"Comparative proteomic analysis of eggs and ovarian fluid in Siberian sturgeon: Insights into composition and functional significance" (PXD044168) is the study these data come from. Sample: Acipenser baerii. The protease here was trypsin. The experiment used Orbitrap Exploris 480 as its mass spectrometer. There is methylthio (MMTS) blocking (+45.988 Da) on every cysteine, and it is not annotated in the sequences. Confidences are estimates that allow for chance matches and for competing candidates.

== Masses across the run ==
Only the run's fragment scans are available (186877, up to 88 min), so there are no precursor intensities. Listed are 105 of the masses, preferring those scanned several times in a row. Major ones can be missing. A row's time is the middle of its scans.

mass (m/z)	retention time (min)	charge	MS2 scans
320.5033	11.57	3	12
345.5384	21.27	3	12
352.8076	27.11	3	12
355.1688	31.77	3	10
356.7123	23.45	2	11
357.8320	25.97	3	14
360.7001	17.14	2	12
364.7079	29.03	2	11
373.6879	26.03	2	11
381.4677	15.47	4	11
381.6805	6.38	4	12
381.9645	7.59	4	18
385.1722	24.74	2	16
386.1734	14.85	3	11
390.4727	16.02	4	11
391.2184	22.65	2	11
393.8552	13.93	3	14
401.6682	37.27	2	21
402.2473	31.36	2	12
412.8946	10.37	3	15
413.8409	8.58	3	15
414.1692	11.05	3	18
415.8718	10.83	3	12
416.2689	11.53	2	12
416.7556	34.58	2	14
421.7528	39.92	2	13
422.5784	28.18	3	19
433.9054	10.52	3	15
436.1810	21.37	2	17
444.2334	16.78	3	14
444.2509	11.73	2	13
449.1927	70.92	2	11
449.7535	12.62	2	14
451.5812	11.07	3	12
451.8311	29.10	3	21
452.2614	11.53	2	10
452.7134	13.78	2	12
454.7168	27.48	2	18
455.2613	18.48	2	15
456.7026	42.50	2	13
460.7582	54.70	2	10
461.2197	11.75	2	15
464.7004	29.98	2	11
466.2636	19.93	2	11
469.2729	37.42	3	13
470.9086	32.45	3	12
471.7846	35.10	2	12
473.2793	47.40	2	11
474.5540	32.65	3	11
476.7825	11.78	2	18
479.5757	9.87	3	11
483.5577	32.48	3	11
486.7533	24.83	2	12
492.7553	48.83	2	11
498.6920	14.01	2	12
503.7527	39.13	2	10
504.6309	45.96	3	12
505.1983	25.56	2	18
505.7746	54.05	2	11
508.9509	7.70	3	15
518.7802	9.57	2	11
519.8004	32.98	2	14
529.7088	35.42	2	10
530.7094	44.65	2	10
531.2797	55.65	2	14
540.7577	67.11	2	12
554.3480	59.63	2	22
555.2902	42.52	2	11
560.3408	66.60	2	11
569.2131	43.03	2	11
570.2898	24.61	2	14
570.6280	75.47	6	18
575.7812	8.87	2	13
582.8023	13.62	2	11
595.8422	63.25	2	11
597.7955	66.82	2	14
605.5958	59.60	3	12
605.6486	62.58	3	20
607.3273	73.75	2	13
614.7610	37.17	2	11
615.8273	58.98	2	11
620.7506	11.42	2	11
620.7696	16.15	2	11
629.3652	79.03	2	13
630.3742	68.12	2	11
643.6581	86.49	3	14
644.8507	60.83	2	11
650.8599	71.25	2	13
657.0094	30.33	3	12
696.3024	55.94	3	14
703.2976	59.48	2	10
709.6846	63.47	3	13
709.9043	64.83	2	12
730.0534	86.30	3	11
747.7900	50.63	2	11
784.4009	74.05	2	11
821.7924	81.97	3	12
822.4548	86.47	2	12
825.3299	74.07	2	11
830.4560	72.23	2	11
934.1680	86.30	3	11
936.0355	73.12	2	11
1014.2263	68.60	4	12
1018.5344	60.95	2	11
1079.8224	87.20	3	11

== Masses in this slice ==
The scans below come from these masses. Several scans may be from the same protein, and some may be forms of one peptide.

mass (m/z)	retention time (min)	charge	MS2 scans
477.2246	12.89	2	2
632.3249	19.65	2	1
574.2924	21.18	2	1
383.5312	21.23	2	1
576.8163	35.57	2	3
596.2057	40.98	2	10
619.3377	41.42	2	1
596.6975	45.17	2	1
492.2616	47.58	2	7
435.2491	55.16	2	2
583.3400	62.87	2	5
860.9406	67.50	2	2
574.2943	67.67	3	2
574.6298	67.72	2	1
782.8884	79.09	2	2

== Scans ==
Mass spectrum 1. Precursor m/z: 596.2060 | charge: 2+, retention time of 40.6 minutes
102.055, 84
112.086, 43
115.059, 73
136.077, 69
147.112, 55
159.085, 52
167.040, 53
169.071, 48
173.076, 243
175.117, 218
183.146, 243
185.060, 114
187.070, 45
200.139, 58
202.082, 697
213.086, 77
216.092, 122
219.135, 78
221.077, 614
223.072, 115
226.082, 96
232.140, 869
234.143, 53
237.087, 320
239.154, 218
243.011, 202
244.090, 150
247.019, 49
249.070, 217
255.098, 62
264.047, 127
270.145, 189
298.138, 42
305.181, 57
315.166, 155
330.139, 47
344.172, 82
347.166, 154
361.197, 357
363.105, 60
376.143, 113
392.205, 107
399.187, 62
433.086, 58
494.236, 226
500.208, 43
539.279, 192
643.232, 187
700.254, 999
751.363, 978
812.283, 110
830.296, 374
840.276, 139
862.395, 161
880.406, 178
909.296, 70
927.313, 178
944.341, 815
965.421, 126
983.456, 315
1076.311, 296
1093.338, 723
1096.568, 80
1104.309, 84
Suggested sequence: VCNEGCFDGR (near certain)
Protein: ZP domain-containing protein (AOXY_G38735, A0AAD8CCW3, Acipenser oxyrinchus)
Assignments:
700.254: y6
232.140: y2
221.077: a2
494.236: y4
175.117: y1
249.070: b2
643.232: y5
347.166: y3
102.055: imm E
330.139: y3-NH3
112.086: imm R-NH3

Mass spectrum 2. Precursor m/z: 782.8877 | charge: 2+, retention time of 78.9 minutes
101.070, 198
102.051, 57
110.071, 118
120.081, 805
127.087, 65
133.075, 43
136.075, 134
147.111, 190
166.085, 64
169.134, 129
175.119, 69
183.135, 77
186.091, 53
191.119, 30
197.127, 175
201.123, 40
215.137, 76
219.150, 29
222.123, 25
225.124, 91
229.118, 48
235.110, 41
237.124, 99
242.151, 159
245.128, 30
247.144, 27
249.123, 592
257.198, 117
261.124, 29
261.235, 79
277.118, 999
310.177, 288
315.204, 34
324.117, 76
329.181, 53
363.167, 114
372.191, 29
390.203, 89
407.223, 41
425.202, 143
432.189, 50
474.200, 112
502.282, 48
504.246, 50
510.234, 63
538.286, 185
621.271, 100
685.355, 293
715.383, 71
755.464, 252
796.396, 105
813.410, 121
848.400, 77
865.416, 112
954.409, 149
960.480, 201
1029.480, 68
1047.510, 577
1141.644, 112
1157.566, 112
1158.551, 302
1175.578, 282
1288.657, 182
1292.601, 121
Suggested sequence: FEIQSFQFLDYK (near certain)
Protein: ZP domain-containing protein (AOXY_G38735, A0AAD8CCW3, Acipenser oxyrinchus)
Assignments:
277.118: b2
120.081: imm F
249.123: a2
1047.510: y8
1158.551: y9-NH3
685.355: y5
310.177: y2
1175.578: y9
960.480: y7
101.070: imm Q
147.111: y1
538.286: y4
1288.657: y10
242.151: IQ internal
425.202: y3
136.075: imm Y
813.410: y6
363.167: QSF internal
1157.566: y9-H2O
796.396: y6-NH3
390.203: b3
510.234: SFQF internal
329.181: IQS internal
504.246: QFLD internal
229.118: LD internal
201.123: LD-CO internal
372.191: b3-H2O

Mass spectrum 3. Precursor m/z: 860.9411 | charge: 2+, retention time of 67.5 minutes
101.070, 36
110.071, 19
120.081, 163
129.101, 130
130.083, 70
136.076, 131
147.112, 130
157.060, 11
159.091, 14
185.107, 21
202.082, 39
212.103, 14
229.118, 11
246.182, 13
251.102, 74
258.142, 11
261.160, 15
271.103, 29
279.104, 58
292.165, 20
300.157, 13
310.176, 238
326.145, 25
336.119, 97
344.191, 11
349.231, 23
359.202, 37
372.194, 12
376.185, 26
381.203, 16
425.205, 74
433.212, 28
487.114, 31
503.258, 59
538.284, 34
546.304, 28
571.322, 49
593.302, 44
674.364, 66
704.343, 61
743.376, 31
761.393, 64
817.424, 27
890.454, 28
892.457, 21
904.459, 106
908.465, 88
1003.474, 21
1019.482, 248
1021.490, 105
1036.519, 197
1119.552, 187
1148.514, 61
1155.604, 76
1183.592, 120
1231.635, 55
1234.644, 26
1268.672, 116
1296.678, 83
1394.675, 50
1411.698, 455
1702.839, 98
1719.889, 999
Relative to scan 2, the neutral mass is about 156.11 Da heavier. Shared peaks include that scan's y1, y2, y3 and y4. Shifted by that mass: scan 2's b3 to 546.304 (b4 here).
Suggested sequence: RFEIQSFQFLDYK (near certain)
Protein: ZP domain-containing protein (AOXY_G38735, A0AAD8CCW3, Acipenser oxyrinchus)
Assignments:
1411.698: b11
1019.482: b8-NH3
310.176: y2
1036.519: b8
120.081: imm F
136.076: imm Y
129.101: y1-H2O
147.112: y1
1183.592: b9
1268.672: a10
908.465: b7
1296.678: b10
425.205: y3
674.364: b5
761.393: b6
1394.675: b11-NH3
101.070: imm Q
538.284: y4
743.376: b6-H2O
546.304: b4
433.212: b3
890.454: b7-H2O
376.185: FLD internal
292.165: y2-H2O
381.203: b6²⁺
261.160: FL internal
372.194: b6-H2O²⁺
229.118: LD internal

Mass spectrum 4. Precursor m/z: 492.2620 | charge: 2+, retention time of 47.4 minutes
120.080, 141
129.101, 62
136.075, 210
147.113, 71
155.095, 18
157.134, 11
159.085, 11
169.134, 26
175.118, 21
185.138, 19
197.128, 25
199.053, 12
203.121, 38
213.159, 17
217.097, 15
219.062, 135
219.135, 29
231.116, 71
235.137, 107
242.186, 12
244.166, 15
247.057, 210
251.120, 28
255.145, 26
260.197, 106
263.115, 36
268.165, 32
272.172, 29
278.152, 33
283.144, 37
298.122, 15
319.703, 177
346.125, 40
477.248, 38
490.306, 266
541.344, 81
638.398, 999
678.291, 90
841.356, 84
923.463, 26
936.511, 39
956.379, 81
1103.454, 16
Suggested sequence: CPVPGLVPR (near certain)
Protein: ZP domain-containing protein (AOXY_G38735, A0AAD8CCW3, Acipenser oxyrinchus)
Assignments:
638.398: y6
247.057: b2
319.703: y6²⁺
219.062: a2
541.344: y5
346.125: b3
268.165: PGL internal
272.172: y2
169.134: PV-CO internal
255.145: y2-NH3
197.128: PV internal
175.118: y1
213.159: LV internal

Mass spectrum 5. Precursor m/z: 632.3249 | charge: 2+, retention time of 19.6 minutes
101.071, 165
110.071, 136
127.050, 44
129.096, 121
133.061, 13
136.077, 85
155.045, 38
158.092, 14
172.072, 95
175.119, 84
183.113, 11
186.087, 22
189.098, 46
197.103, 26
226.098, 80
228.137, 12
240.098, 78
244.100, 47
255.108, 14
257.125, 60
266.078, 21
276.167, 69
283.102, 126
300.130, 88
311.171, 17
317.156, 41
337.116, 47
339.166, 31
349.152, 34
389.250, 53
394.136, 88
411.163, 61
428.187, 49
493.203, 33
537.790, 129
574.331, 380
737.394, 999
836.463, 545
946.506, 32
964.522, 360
Suggested sequence: GNQQVYGQITR (near certain)
Protein: ZP domain-containing protein (AOXY_G38735, A0AAD8CCW3, Acipenser oxyrinchus)
Assignments:
737.394: y6
836.463: y7
574.331: y5
964.522: y8
101.071: imm Q
537.790: y9-H2O²⁺
283.102: b3-NH3
172.072: b2
300.130: b3
136.077: imm Y
175.119: y1
276.167: y2
411.163: b4-NH3
257.125: QQ internal
389.250: y3
428.187: b4
155.045: b2-NH3
349.152: YGQ internal
946.506: y8-H2O
186.087: GQ internal
158.092: y1-NH3

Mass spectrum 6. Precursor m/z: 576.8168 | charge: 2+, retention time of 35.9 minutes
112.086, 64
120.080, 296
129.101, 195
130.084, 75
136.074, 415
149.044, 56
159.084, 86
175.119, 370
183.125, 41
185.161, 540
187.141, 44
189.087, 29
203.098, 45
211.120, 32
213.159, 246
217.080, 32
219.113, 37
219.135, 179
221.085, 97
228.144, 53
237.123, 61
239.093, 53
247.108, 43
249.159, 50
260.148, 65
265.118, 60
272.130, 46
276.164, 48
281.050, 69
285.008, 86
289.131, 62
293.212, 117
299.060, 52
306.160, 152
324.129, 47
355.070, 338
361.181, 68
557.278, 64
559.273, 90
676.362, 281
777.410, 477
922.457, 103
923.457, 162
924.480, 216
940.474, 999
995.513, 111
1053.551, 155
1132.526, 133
Suggested sequence: VLYTTLTGER (near certain)
Protein: ZP domain-containing protein (AOXY_G38735, A0AAD8CCW3, Acipenser oxyrinchus)
Assignments:
940.474: y8
777.410: y7
136.074: imm Y
175.119: y1
676.362: y6
213.159: b2
1053.551: y9
922.457: y8-H2O
361.181: y3
112.086: imm R-NH3
237.123: YT-CO internal
265.118: YT internal
247.108: YT-H2O internal

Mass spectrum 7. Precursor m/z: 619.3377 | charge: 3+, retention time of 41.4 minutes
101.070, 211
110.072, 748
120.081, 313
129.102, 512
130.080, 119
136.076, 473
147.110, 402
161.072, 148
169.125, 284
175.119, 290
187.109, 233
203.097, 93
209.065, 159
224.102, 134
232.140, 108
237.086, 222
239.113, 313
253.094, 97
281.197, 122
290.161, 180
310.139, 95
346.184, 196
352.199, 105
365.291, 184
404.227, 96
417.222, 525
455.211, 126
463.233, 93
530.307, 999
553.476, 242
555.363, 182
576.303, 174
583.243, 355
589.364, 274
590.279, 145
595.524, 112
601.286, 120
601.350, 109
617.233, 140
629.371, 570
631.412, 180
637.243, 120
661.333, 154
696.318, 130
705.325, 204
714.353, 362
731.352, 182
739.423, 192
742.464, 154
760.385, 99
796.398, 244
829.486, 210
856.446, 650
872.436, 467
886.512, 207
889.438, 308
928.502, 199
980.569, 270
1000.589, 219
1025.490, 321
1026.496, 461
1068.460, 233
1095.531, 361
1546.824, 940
Suggested sequence: TSTKPEIDPGSLVIAGNR with an M+1 precursor (near certain)
Protein: ZP domain-containing protein (AOXY_G38735, A0AAD8CCW3, Acipenser oxyrinchus)
Assignments:
530.307: y5
629.371: y6
417.222: y4
872.436: b8
1095.531: b11-H2O
175.119: y1
829.486: y8
886.512: y9
346.184: y3
742.464: y7
455.211: PEID internal

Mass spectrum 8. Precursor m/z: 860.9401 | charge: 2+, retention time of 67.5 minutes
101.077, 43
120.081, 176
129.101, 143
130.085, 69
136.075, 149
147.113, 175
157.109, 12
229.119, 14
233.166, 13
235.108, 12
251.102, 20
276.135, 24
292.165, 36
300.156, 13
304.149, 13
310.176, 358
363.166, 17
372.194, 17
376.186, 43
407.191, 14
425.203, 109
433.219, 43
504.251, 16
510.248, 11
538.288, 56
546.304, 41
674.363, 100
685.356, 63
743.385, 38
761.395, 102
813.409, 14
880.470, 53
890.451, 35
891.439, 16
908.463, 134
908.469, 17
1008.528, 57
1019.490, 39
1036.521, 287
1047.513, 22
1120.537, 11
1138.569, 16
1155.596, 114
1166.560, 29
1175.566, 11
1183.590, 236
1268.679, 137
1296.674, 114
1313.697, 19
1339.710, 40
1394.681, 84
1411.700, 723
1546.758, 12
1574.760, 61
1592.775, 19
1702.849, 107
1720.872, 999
The same precursor as scan 3 and at about the same time. Shared peaks include scan 3's b8, b9, b10, b11, y1, y2, y3 and y4.
Suggested sequence: RFEIQSFQFLDYK (near certain)
Protein: ZP domain-containing protein (AOXY_G38735, A0AAD8CCW3, Acipenser oxyrinchus)
Assignments:
1720.872: precursor
1411.700: b11
310.176: y2
1036.521: b8
1183.590: b9
120.081: imm F
147.113: y1
136.075: imm Y
129.101: y1-H2O
1268.679: a10
908.463: b7
1296.674: b10
1155.596: a9
425.203: y3
761.395: b6
674.363: b5
1394.681: b11-NH3
130.085: y1-NH3
685.356: y5
1574.760: b12
1008.528: a8
538.288: y4
880.470: a7
376.186: FLD internal
433.219: b3
546.304: b4
1019.490: b8-NH3
743.385: b6-H2O
292.165: y2-H2O
890.451: b7-H2O
1166.560: b9-NH3
276.135: FQ internal
1047.513: y8
372.194: b6-H2O²⁺
363.166: QSF internal
891.439: b7-NH3
229.119: LD internal
813.409: y6
407.191: y3-H2O
235.108: SF internal
1546.758: y12-H2O
1175.566: y9
510.248: b8-NH3²⁺

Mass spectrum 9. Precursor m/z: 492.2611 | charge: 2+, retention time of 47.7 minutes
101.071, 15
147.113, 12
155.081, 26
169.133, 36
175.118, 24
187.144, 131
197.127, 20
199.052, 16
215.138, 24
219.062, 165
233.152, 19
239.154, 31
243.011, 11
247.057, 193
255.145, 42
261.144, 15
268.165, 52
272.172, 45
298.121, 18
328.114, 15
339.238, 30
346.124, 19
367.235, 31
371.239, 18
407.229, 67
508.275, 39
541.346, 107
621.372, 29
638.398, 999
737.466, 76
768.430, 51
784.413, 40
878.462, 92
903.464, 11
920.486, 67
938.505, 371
The same precursor as scan 4 and at about the same time. Recurring here: that scan's b2, b3, y1, y2, y5 and y6.
Suggested sequence: CPVPGLVPR (near certain)
Protein: ZP domain-containing protein (AOXY_G38735, A0AAD8CCW3, Acipenser oxyrinchus)
Assignments:
638.398: y6
247.057: b2
219.062: a2
541.346: y5
737.466: y7
268.165: PGL internal
272.172: y2
255.145: y2-NH3
169.133: PV-CO internal
367.235: VPGL internal
621.372: y6-NH3
155.081: PG internal
175.118: y1
197.127: PV internal
346.124: b3
371.239: y3
328.114: b3-H2O

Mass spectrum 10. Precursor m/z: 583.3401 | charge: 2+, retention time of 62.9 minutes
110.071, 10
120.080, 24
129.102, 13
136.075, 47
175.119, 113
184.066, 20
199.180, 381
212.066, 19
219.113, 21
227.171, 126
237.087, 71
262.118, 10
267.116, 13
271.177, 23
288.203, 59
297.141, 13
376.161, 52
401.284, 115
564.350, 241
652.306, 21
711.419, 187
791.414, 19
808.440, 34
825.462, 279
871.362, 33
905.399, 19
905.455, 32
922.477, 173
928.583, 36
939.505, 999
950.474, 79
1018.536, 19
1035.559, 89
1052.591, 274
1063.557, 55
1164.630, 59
Suggested sequence: ILNNFYILR (near certain)
Protein: ZP domain-containing protein (AOXY_G38735, A0AAD8CCW3, Acipenser oxyrinchus)
Assignments:
939.505: y7
199.180: a2
825.462: y6
1052.591: y8
564.350: y4
711.419: y5
922.477: y7-NH3
401.284: y3
175.119: y1
1035.559: y8-NH3
288.203: y2
376.161: NNF internal
136.075: imm Y
808.440: y6-NH3
120.080: imm F
271.177: y2-NH3
262.118: NF internal

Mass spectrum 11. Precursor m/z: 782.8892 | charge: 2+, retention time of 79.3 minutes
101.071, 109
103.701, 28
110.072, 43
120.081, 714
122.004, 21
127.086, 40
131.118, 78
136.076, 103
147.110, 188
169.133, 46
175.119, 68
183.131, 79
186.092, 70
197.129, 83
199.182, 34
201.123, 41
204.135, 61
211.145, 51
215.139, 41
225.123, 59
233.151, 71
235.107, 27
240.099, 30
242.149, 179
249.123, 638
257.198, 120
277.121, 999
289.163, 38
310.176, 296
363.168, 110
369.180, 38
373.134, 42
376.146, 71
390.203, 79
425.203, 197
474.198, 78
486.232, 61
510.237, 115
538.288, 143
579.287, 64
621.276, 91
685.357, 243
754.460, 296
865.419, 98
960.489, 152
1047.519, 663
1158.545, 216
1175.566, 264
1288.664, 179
The same precursor as scan 2 and at about the same time. The peaks in common include that scan's y2, y3, y4, y5, y7, y8, y9 and y10.
Suggested sequence: FEIQSFQFLDYK (near certain)
Protein: ZP domain-containing protein (AOXY_G38735, A0AAD8CCW3, Acipenser oxyrinchus)
Assignments:
277.121: b2
120.081: imm F
1047.519: y8
249.123: a2
310.176: y2
1175.566: y9
685.357: y5
1158.545: y9-NH3
425.203: y3
147.110: y1
1288.664: y10
242.149: IQ internal
960.489: y7
538.288: y4
510.237: SFQF internal
363.168: QSF internal
101.071: imm Q
136.076: imm Y
390.203: b3
579.287: y9-H2O²⁺
235.107: SF internal

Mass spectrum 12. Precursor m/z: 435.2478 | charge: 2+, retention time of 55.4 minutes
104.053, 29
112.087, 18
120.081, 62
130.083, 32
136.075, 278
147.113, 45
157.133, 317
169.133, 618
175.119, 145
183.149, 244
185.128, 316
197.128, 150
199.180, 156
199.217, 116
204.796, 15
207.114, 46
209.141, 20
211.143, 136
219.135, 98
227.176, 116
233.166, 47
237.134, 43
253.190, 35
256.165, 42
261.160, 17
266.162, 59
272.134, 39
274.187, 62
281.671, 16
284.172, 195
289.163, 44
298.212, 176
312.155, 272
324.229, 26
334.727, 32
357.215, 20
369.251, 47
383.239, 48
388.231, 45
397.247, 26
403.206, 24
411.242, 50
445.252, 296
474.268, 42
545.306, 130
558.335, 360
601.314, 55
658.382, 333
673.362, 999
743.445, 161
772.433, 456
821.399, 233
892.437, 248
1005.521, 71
Suggested sequence: PVDLGVGGR (near certain)
Protein: ZP domain-containing protein (AOXY_G38735, A0AAD8CCW3, Acipenser oxyrinchus)
Assignments:
673.362: y7
169.133: a2
772.433: y8
558.335: y6
445.252: y5
312.155: b3
197.128: b2
175.119: y1
388.231: y4
289.163: y3
272.134: y3-NH3
112.087: imm R-NH3

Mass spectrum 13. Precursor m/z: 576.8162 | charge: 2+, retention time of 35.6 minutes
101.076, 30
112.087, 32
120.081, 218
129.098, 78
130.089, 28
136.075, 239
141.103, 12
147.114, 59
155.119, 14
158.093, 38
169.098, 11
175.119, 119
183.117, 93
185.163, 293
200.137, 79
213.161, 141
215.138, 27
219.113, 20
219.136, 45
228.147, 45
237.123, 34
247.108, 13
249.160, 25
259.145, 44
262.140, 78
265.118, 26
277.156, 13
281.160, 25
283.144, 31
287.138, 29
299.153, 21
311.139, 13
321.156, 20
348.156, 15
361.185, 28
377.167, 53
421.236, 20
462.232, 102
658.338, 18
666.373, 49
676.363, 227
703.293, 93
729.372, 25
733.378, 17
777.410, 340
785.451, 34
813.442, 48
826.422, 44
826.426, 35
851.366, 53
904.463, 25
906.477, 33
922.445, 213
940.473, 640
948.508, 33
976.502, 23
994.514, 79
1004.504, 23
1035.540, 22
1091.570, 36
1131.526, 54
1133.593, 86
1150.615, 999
Same precursor as scan 6 and at about the same time. The peaks in common include scan 6's b2, y1, y3, y6, y7 and y8.
Suggested sequence: VLYTTLTGER (near certain)
Protein: ZP domain-containing protein (AOXY_G38735, A0AAD8CCW3, Acipenser oxyrinchus)
Assignments:
940.473: y8
777.410: y7
185.163: a2
136.075: imm Y
676.363: y6
213.161: b2
175.119: y1
462.232: y4
158.093: y1-NH3
237.123: YT-CO internal
112.087: imm R-NH3
287.138: y2-NH3
361.185: y3
215.138: TL internal
265.118: YT internal
249.160: LY-CO internal
1035.540: y9-H2O
247.108: YT-H2O internal
277.156: LY internal

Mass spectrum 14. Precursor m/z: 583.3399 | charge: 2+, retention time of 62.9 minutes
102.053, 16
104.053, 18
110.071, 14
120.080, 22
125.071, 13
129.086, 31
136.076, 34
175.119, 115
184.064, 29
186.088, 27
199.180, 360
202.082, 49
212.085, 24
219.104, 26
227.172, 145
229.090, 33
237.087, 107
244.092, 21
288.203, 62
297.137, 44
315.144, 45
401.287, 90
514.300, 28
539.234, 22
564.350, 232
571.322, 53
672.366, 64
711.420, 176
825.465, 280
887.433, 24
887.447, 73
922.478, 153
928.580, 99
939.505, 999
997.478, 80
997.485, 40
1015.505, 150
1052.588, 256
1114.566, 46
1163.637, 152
The same precursor as scan 10 and at about the same time. The peaks in common include scan 10's y1, y2, y3, y4, y5, y6, y7 and y8.
Suggested sequence: ILNNFYILR (near certain)
Protein: ZP domain-containing protein (AOXY_G38735, A0AAD8CCW3, Acipenser oxyrinchus)
Assignments:
939.505: y7
199.180: a2
825.465: y6
1052.588: y8
564.350: y4
711.420: y5
922.478: y7-NH3
175.119: y1
401.287: y3
288.203: y2
136.076: imm Y
120.080: imm F

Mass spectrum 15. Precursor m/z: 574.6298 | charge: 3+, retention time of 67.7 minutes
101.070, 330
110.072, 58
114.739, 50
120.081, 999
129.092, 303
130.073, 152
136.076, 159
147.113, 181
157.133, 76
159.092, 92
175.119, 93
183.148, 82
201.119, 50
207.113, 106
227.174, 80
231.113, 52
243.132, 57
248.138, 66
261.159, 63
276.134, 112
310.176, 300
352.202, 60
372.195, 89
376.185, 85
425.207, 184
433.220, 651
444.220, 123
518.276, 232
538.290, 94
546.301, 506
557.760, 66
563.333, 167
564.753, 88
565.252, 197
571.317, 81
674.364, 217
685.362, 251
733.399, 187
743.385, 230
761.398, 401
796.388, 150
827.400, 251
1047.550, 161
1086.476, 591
Suggested sequence: RFEIQSFQFLDYK with an M+1 precursor (near certain)
Protein: ZP domain-containing protein (AOXY_G38735, A0AAD8CCW3, Acipenser oxyrinchus)
Assignments:
120.081: imm F
433.220: b3
546.301: b4
761.398: b6
101.070: imm Q
310.176: y2
685.362: y5
743.385: b6-H2O
674.364: b5
733.399: a6
425.207: y3
147.113: y1
136.076: imm Y
796.388: y6-NH3
276.134: FQ internal
538.290: y4
372.195: b6-H2O²⁺
376.185: FLD internal
248.138: FQ-CO internal
261.159: FL internal

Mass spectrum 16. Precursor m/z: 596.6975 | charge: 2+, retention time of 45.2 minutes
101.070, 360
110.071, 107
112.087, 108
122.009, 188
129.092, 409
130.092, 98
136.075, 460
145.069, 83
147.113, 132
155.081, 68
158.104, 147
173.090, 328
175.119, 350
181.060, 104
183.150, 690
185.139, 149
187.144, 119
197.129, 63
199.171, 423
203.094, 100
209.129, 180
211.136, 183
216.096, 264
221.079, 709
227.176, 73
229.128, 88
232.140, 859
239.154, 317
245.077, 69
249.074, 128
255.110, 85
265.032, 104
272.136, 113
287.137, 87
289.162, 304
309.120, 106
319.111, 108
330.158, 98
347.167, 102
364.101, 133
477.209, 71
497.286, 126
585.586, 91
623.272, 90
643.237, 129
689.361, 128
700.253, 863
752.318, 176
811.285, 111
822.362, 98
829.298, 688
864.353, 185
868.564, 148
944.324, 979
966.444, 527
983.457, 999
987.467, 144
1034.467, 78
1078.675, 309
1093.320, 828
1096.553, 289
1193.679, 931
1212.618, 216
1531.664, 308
Compared with scan 1, this peptide measures about 0.98 Da heavier. Shared peaks include scan 1's b2, y1, y2, y3, y5 and y6.
Suggested sequence: VCN[Deamidated]EGCFDGR (near certain)
Protein: ZP domain-containing protein (AOXY_G38735, A0AAD8CCW3, Acipenser oxyrinchus)
Assignments:
944.324: y8
700.253: y6
232.140: y2
1093.320: y9
221.079: a2
829.298: y7
175.119: y1
364.101: b3
643.237: y5
249.074: b2
811.285: y7-H2O
112.087: imm R-NH3
347.167: y3
477.209: y4-NH3

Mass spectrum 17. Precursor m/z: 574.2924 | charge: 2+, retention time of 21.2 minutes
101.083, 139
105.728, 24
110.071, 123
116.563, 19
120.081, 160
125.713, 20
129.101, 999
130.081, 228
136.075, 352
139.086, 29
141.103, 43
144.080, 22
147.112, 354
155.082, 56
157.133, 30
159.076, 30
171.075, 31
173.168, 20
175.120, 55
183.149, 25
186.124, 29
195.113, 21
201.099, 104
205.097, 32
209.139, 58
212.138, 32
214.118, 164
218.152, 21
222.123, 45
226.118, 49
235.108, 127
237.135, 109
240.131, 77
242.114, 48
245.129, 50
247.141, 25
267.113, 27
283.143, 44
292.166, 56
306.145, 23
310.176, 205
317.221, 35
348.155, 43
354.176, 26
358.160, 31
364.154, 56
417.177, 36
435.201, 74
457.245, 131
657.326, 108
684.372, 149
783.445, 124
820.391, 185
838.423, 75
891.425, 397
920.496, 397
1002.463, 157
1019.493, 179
Suggested sequence: KQAYAEFYK (near certain)
Protein: Cytochrome c oxidase subunit 6C (EOD39_18988, A0A444UZE7, Acipenser ruthenus)
Assignments:
129.101: y1-H2O
891.425: y7
147.112: y1
136.075: imm Y
310.176: y2
820.391: y6
1019.493: y8
120.081: imm F
1002.463: y8-NH3
457.245: y3
657.326: y5
240.131: b2-NH3
838.423: b7
292.166: y2-H2O
348.155: AEF internal
306.145: AYA internal

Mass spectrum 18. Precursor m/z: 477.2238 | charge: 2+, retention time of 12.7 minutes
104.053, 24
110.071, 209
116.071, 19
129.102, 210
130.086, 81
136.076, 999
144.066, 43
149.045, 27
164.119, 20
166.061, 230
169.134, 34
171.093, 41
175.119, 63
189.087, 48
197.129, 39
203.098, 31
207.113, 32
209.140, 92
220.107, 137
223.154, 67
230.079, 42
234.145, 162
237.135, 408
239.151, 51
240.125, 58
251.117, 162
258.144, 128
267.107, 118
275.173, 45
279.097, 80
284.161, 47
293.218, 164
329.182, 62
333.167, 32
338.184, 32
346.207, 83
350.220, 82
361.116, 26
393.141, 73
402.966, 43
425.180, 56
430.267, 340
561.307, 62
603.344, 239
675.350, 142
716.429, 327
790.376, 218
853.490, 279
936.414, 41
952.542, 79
Suggested sequence: YDNMPVSK (near certain)
Protein: ZP domain-containing protein (AOXY_G38735, A0AAD8CCW3, Acipenser oxyrinchus)
Assignments:
136.076: imm Y
430.267: y4
790.376: y7
129.102: y1-H2O
234.145: y2
675.350: y6
130.086: y1-NH3
279.097: b2
393.141: b3
561.307: y5
284.161: PVS internal
361.116: DNM internal
104.053: imm M
Probable co-eluting peptide: VHISGIAQK (2+, m/z 476.78): b2 237.135, y2 275.173, y3 346.207, b3 350.220, y6 603.344, y7 716.429, y8 853.490

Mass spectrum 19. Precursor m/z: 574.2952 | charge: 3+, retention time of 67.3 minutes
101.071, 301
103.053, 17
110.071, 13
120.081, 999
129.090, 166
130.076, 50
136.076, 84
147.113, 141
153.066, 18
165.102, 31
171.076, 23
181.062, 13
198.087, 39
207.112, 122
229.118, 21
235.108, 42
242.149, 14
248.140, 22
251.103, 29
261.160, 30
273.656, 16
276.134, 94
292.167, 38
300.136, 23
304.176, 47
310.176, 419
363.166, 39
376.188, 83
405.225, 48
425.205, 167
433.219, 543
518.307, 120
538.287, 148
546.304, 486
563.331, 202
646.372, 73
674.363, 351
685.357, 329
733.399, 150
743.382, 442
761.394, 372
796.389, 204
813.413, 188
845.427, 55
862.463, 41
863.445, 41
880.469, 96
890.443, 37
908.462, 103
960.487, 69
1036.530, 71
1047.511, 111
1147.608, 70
The same neutral mass as scan 8, in a different charge state and at about the same time. Recurring here: scan 8's b8, y1, y2, y3, y4, y5, y6 and y8.
Suggested sequence: RFEIQSFQFLDYK (near certain)
Protein: ZP domain-containing protein (AOXY_G38735, A0AAD8CCW3, Acipenser oxyrinchus)
Assignments:
120.081: imm F
433.219: b3
546.304: b4
743.382: b6-H2O
310.176: y2
761.394: b6
674.363: b5
685.357: y5
101.071: imm Q
796.389: y6-NH3
813.413: y6
425.205: y3
733.399: a6
538.287: y4
147.113: y1
207.112: SF-CO internal
518.307: a4
1047.511: y8
908.462: b7
880.469: a7
276.134: FQ internal
136.076: imm Y
376.188: FLD internal
646.372: a5
1036.530: b8
960.487: y7
405.225: a3
304.176: b2
235.108: SF internal
363.166: QSF internal
292.167: y2-H2O
261.160: FL internal
248.140: FQ-CO internal
229.118: LD internal
273.656: b4²⁺
242.149: IQ internal

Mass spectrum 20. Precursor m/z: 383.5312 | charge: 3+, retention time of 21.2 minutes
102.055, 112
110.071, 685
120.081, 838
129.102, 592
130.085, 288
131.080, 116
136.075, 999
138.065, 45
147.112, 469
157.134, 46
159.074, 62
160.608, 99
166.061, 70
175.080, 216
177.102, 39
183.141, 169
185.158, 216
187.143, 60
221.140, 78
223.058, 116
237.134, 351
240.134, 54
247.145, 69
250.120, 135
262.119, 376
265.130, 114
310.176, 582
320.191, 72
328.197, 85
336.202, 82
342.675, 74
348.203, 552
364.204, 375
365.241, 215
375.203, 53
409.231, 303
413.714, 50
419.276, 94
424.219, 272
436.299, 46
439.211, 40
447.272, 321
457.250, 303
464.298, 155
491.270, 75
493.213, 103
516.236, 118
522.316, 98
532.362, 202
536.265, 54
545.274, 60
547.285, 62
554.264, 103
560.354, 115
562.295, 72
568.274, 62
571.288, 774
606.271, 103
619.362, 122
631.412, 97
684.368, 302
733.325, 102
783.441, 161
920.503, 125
Suggested sequence: KQAYAEFYK with an M+1 precursor (near certain)
Protein: Cytochrome c oxidase subunit 6C (EOD39_18988, A0A444UZE7, Acipenser ruthenus)
Assignments:
136.075: imm Y
120.081: b2-H2O²⁺
129.102: y1-H2O
310.176: y2
147.112: y1
457.250: y3
130.085: y1-NH3
102.055: imm E
328.197: b3
491.270: b4
562.295: b5
568.274: y4-H2O
545.274: b5-NH3
240.134: b2-NH3

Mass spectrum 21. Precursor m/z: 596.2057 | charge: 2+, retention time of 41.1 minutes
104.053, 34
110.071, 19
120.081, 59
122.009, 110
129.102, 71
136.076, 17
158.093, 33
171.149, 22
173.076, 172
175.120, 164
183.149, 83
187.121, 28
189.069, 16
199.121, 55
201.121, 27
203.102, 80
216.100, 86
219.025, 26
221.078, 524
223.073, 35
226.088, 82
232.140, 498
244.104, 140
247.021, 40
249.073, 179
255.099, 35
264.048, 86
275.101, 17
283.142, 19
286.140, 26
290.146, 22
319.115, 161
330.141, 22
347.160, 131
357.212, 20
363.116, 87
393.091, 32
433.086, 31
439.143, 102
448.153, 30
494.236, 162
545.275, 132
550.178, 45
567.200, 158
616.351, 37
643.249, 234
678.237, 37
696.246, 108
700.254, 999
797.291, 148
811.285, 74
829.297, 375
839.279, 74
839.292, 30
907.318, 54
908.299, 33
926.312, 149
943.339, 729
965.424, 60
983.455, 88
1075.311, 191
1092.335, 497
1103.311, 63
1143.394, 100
The same precursor as scan 1 and at about the same time. Shared peaks include scan 1's b2, y1, y2, y4 and y6.
Suggested sequence: VCNEGCFDGR (near certain)
Protein: ZP domain-containing protein (AOXY_G38735, A0AAD8CCW3, Acipenser oxyrinchus)
Assignments:
700.254: y6
943.339: y8
221.078: a2
232.140: y2
1092.335: y9
829.297: y7
1075.311: y9-NH3
249.073: b2
175.120: y1
494.236: y4
926.312: y8-NH3
363.116: b3
264.048: CN internal
811.285: y7-H2O
120.081: imm F
158.093: y1-NH3
393.091: CNE internal
330.141: y3-NH3

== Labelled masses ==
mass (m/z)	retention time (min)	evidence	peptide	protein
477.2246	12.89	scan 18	YDNMPVSK	ZP domain-containing protein (A0AAD8CCW3)
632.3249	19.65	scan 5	GNQQVYGQITR	ZP domain-containing protein (A0AAD8CCW3)
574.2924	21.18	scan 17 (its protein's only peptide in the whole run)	KQAYAEFYK	Cytochrome c oxidase subunit 6C (A0A444UZE7) (rests on one peptide)
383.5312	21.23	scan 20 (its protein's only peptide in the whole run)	KQAYAEFYK with an M+1 precursor	Cytochrome c oxidase subunit 6C (A0A444UZE7) (rests on one peptide)
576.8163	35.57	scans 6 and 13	VLYTTLTGER	ZP domain-containing protein (A0AAD8CCW3)
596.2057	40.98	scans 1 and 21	VCNEGCFDGR	ZP domain-containing protein (A0AAD8CCW3)
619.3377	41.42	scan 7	TSTKPEIDPGSLVIAGNR with an M+1 precursor	ZP domain-containing protein (A0AAD8CCW3)
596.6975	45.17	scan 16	VCN[Deamidated]EGCFDGR	ZP domain-containing protein (A0AAD8CCW3)
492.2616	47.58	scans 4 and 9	CPVPGLVPR	ZP domain-containing protein (A0AAD8CCW3)
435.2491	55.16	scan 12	PVDLGVGGR	ZP domain-containing protein (A0AAD8CCW3)
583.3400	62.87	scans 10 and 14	ILNNFYILR	ZP domain-containing protein (A0AAD8CCW3)
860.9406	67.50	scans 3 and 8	RFEIQSFQFLDYK	ZP domain-containing protein (A0AAD8CCW3)
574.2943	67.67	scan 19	RFEIQSFQFLDYK	ZP domain-containing protein (A0AAD8CCW3)
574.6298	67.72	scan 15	RFEIQSFQFLDYK with an M+1 precursor	ZP domain-containing protein (A0AAD8CCW3)
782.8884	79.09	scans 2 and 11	FEIQSFQFLDYK	ZP domain-containing protein (A0AAD8CCW3)

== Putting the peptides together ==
- Scans 1, 2, 3, 4, 5, 6, 7, 8, 9, 10, 11, 12, 13, 14, 15, 16, 18, 19 and 21: 10 peptides of ZP domain-containing protein (AOXY_G38735, A0AAD8CCW3, Acipenser oxyrinchus). These scans cover residues 1070-1088, 1095-1103, 1160-1177, 1221-1231, 1356-1363, 1367-1379, 1403-1412 and 1417-1425 of its 1490 residues.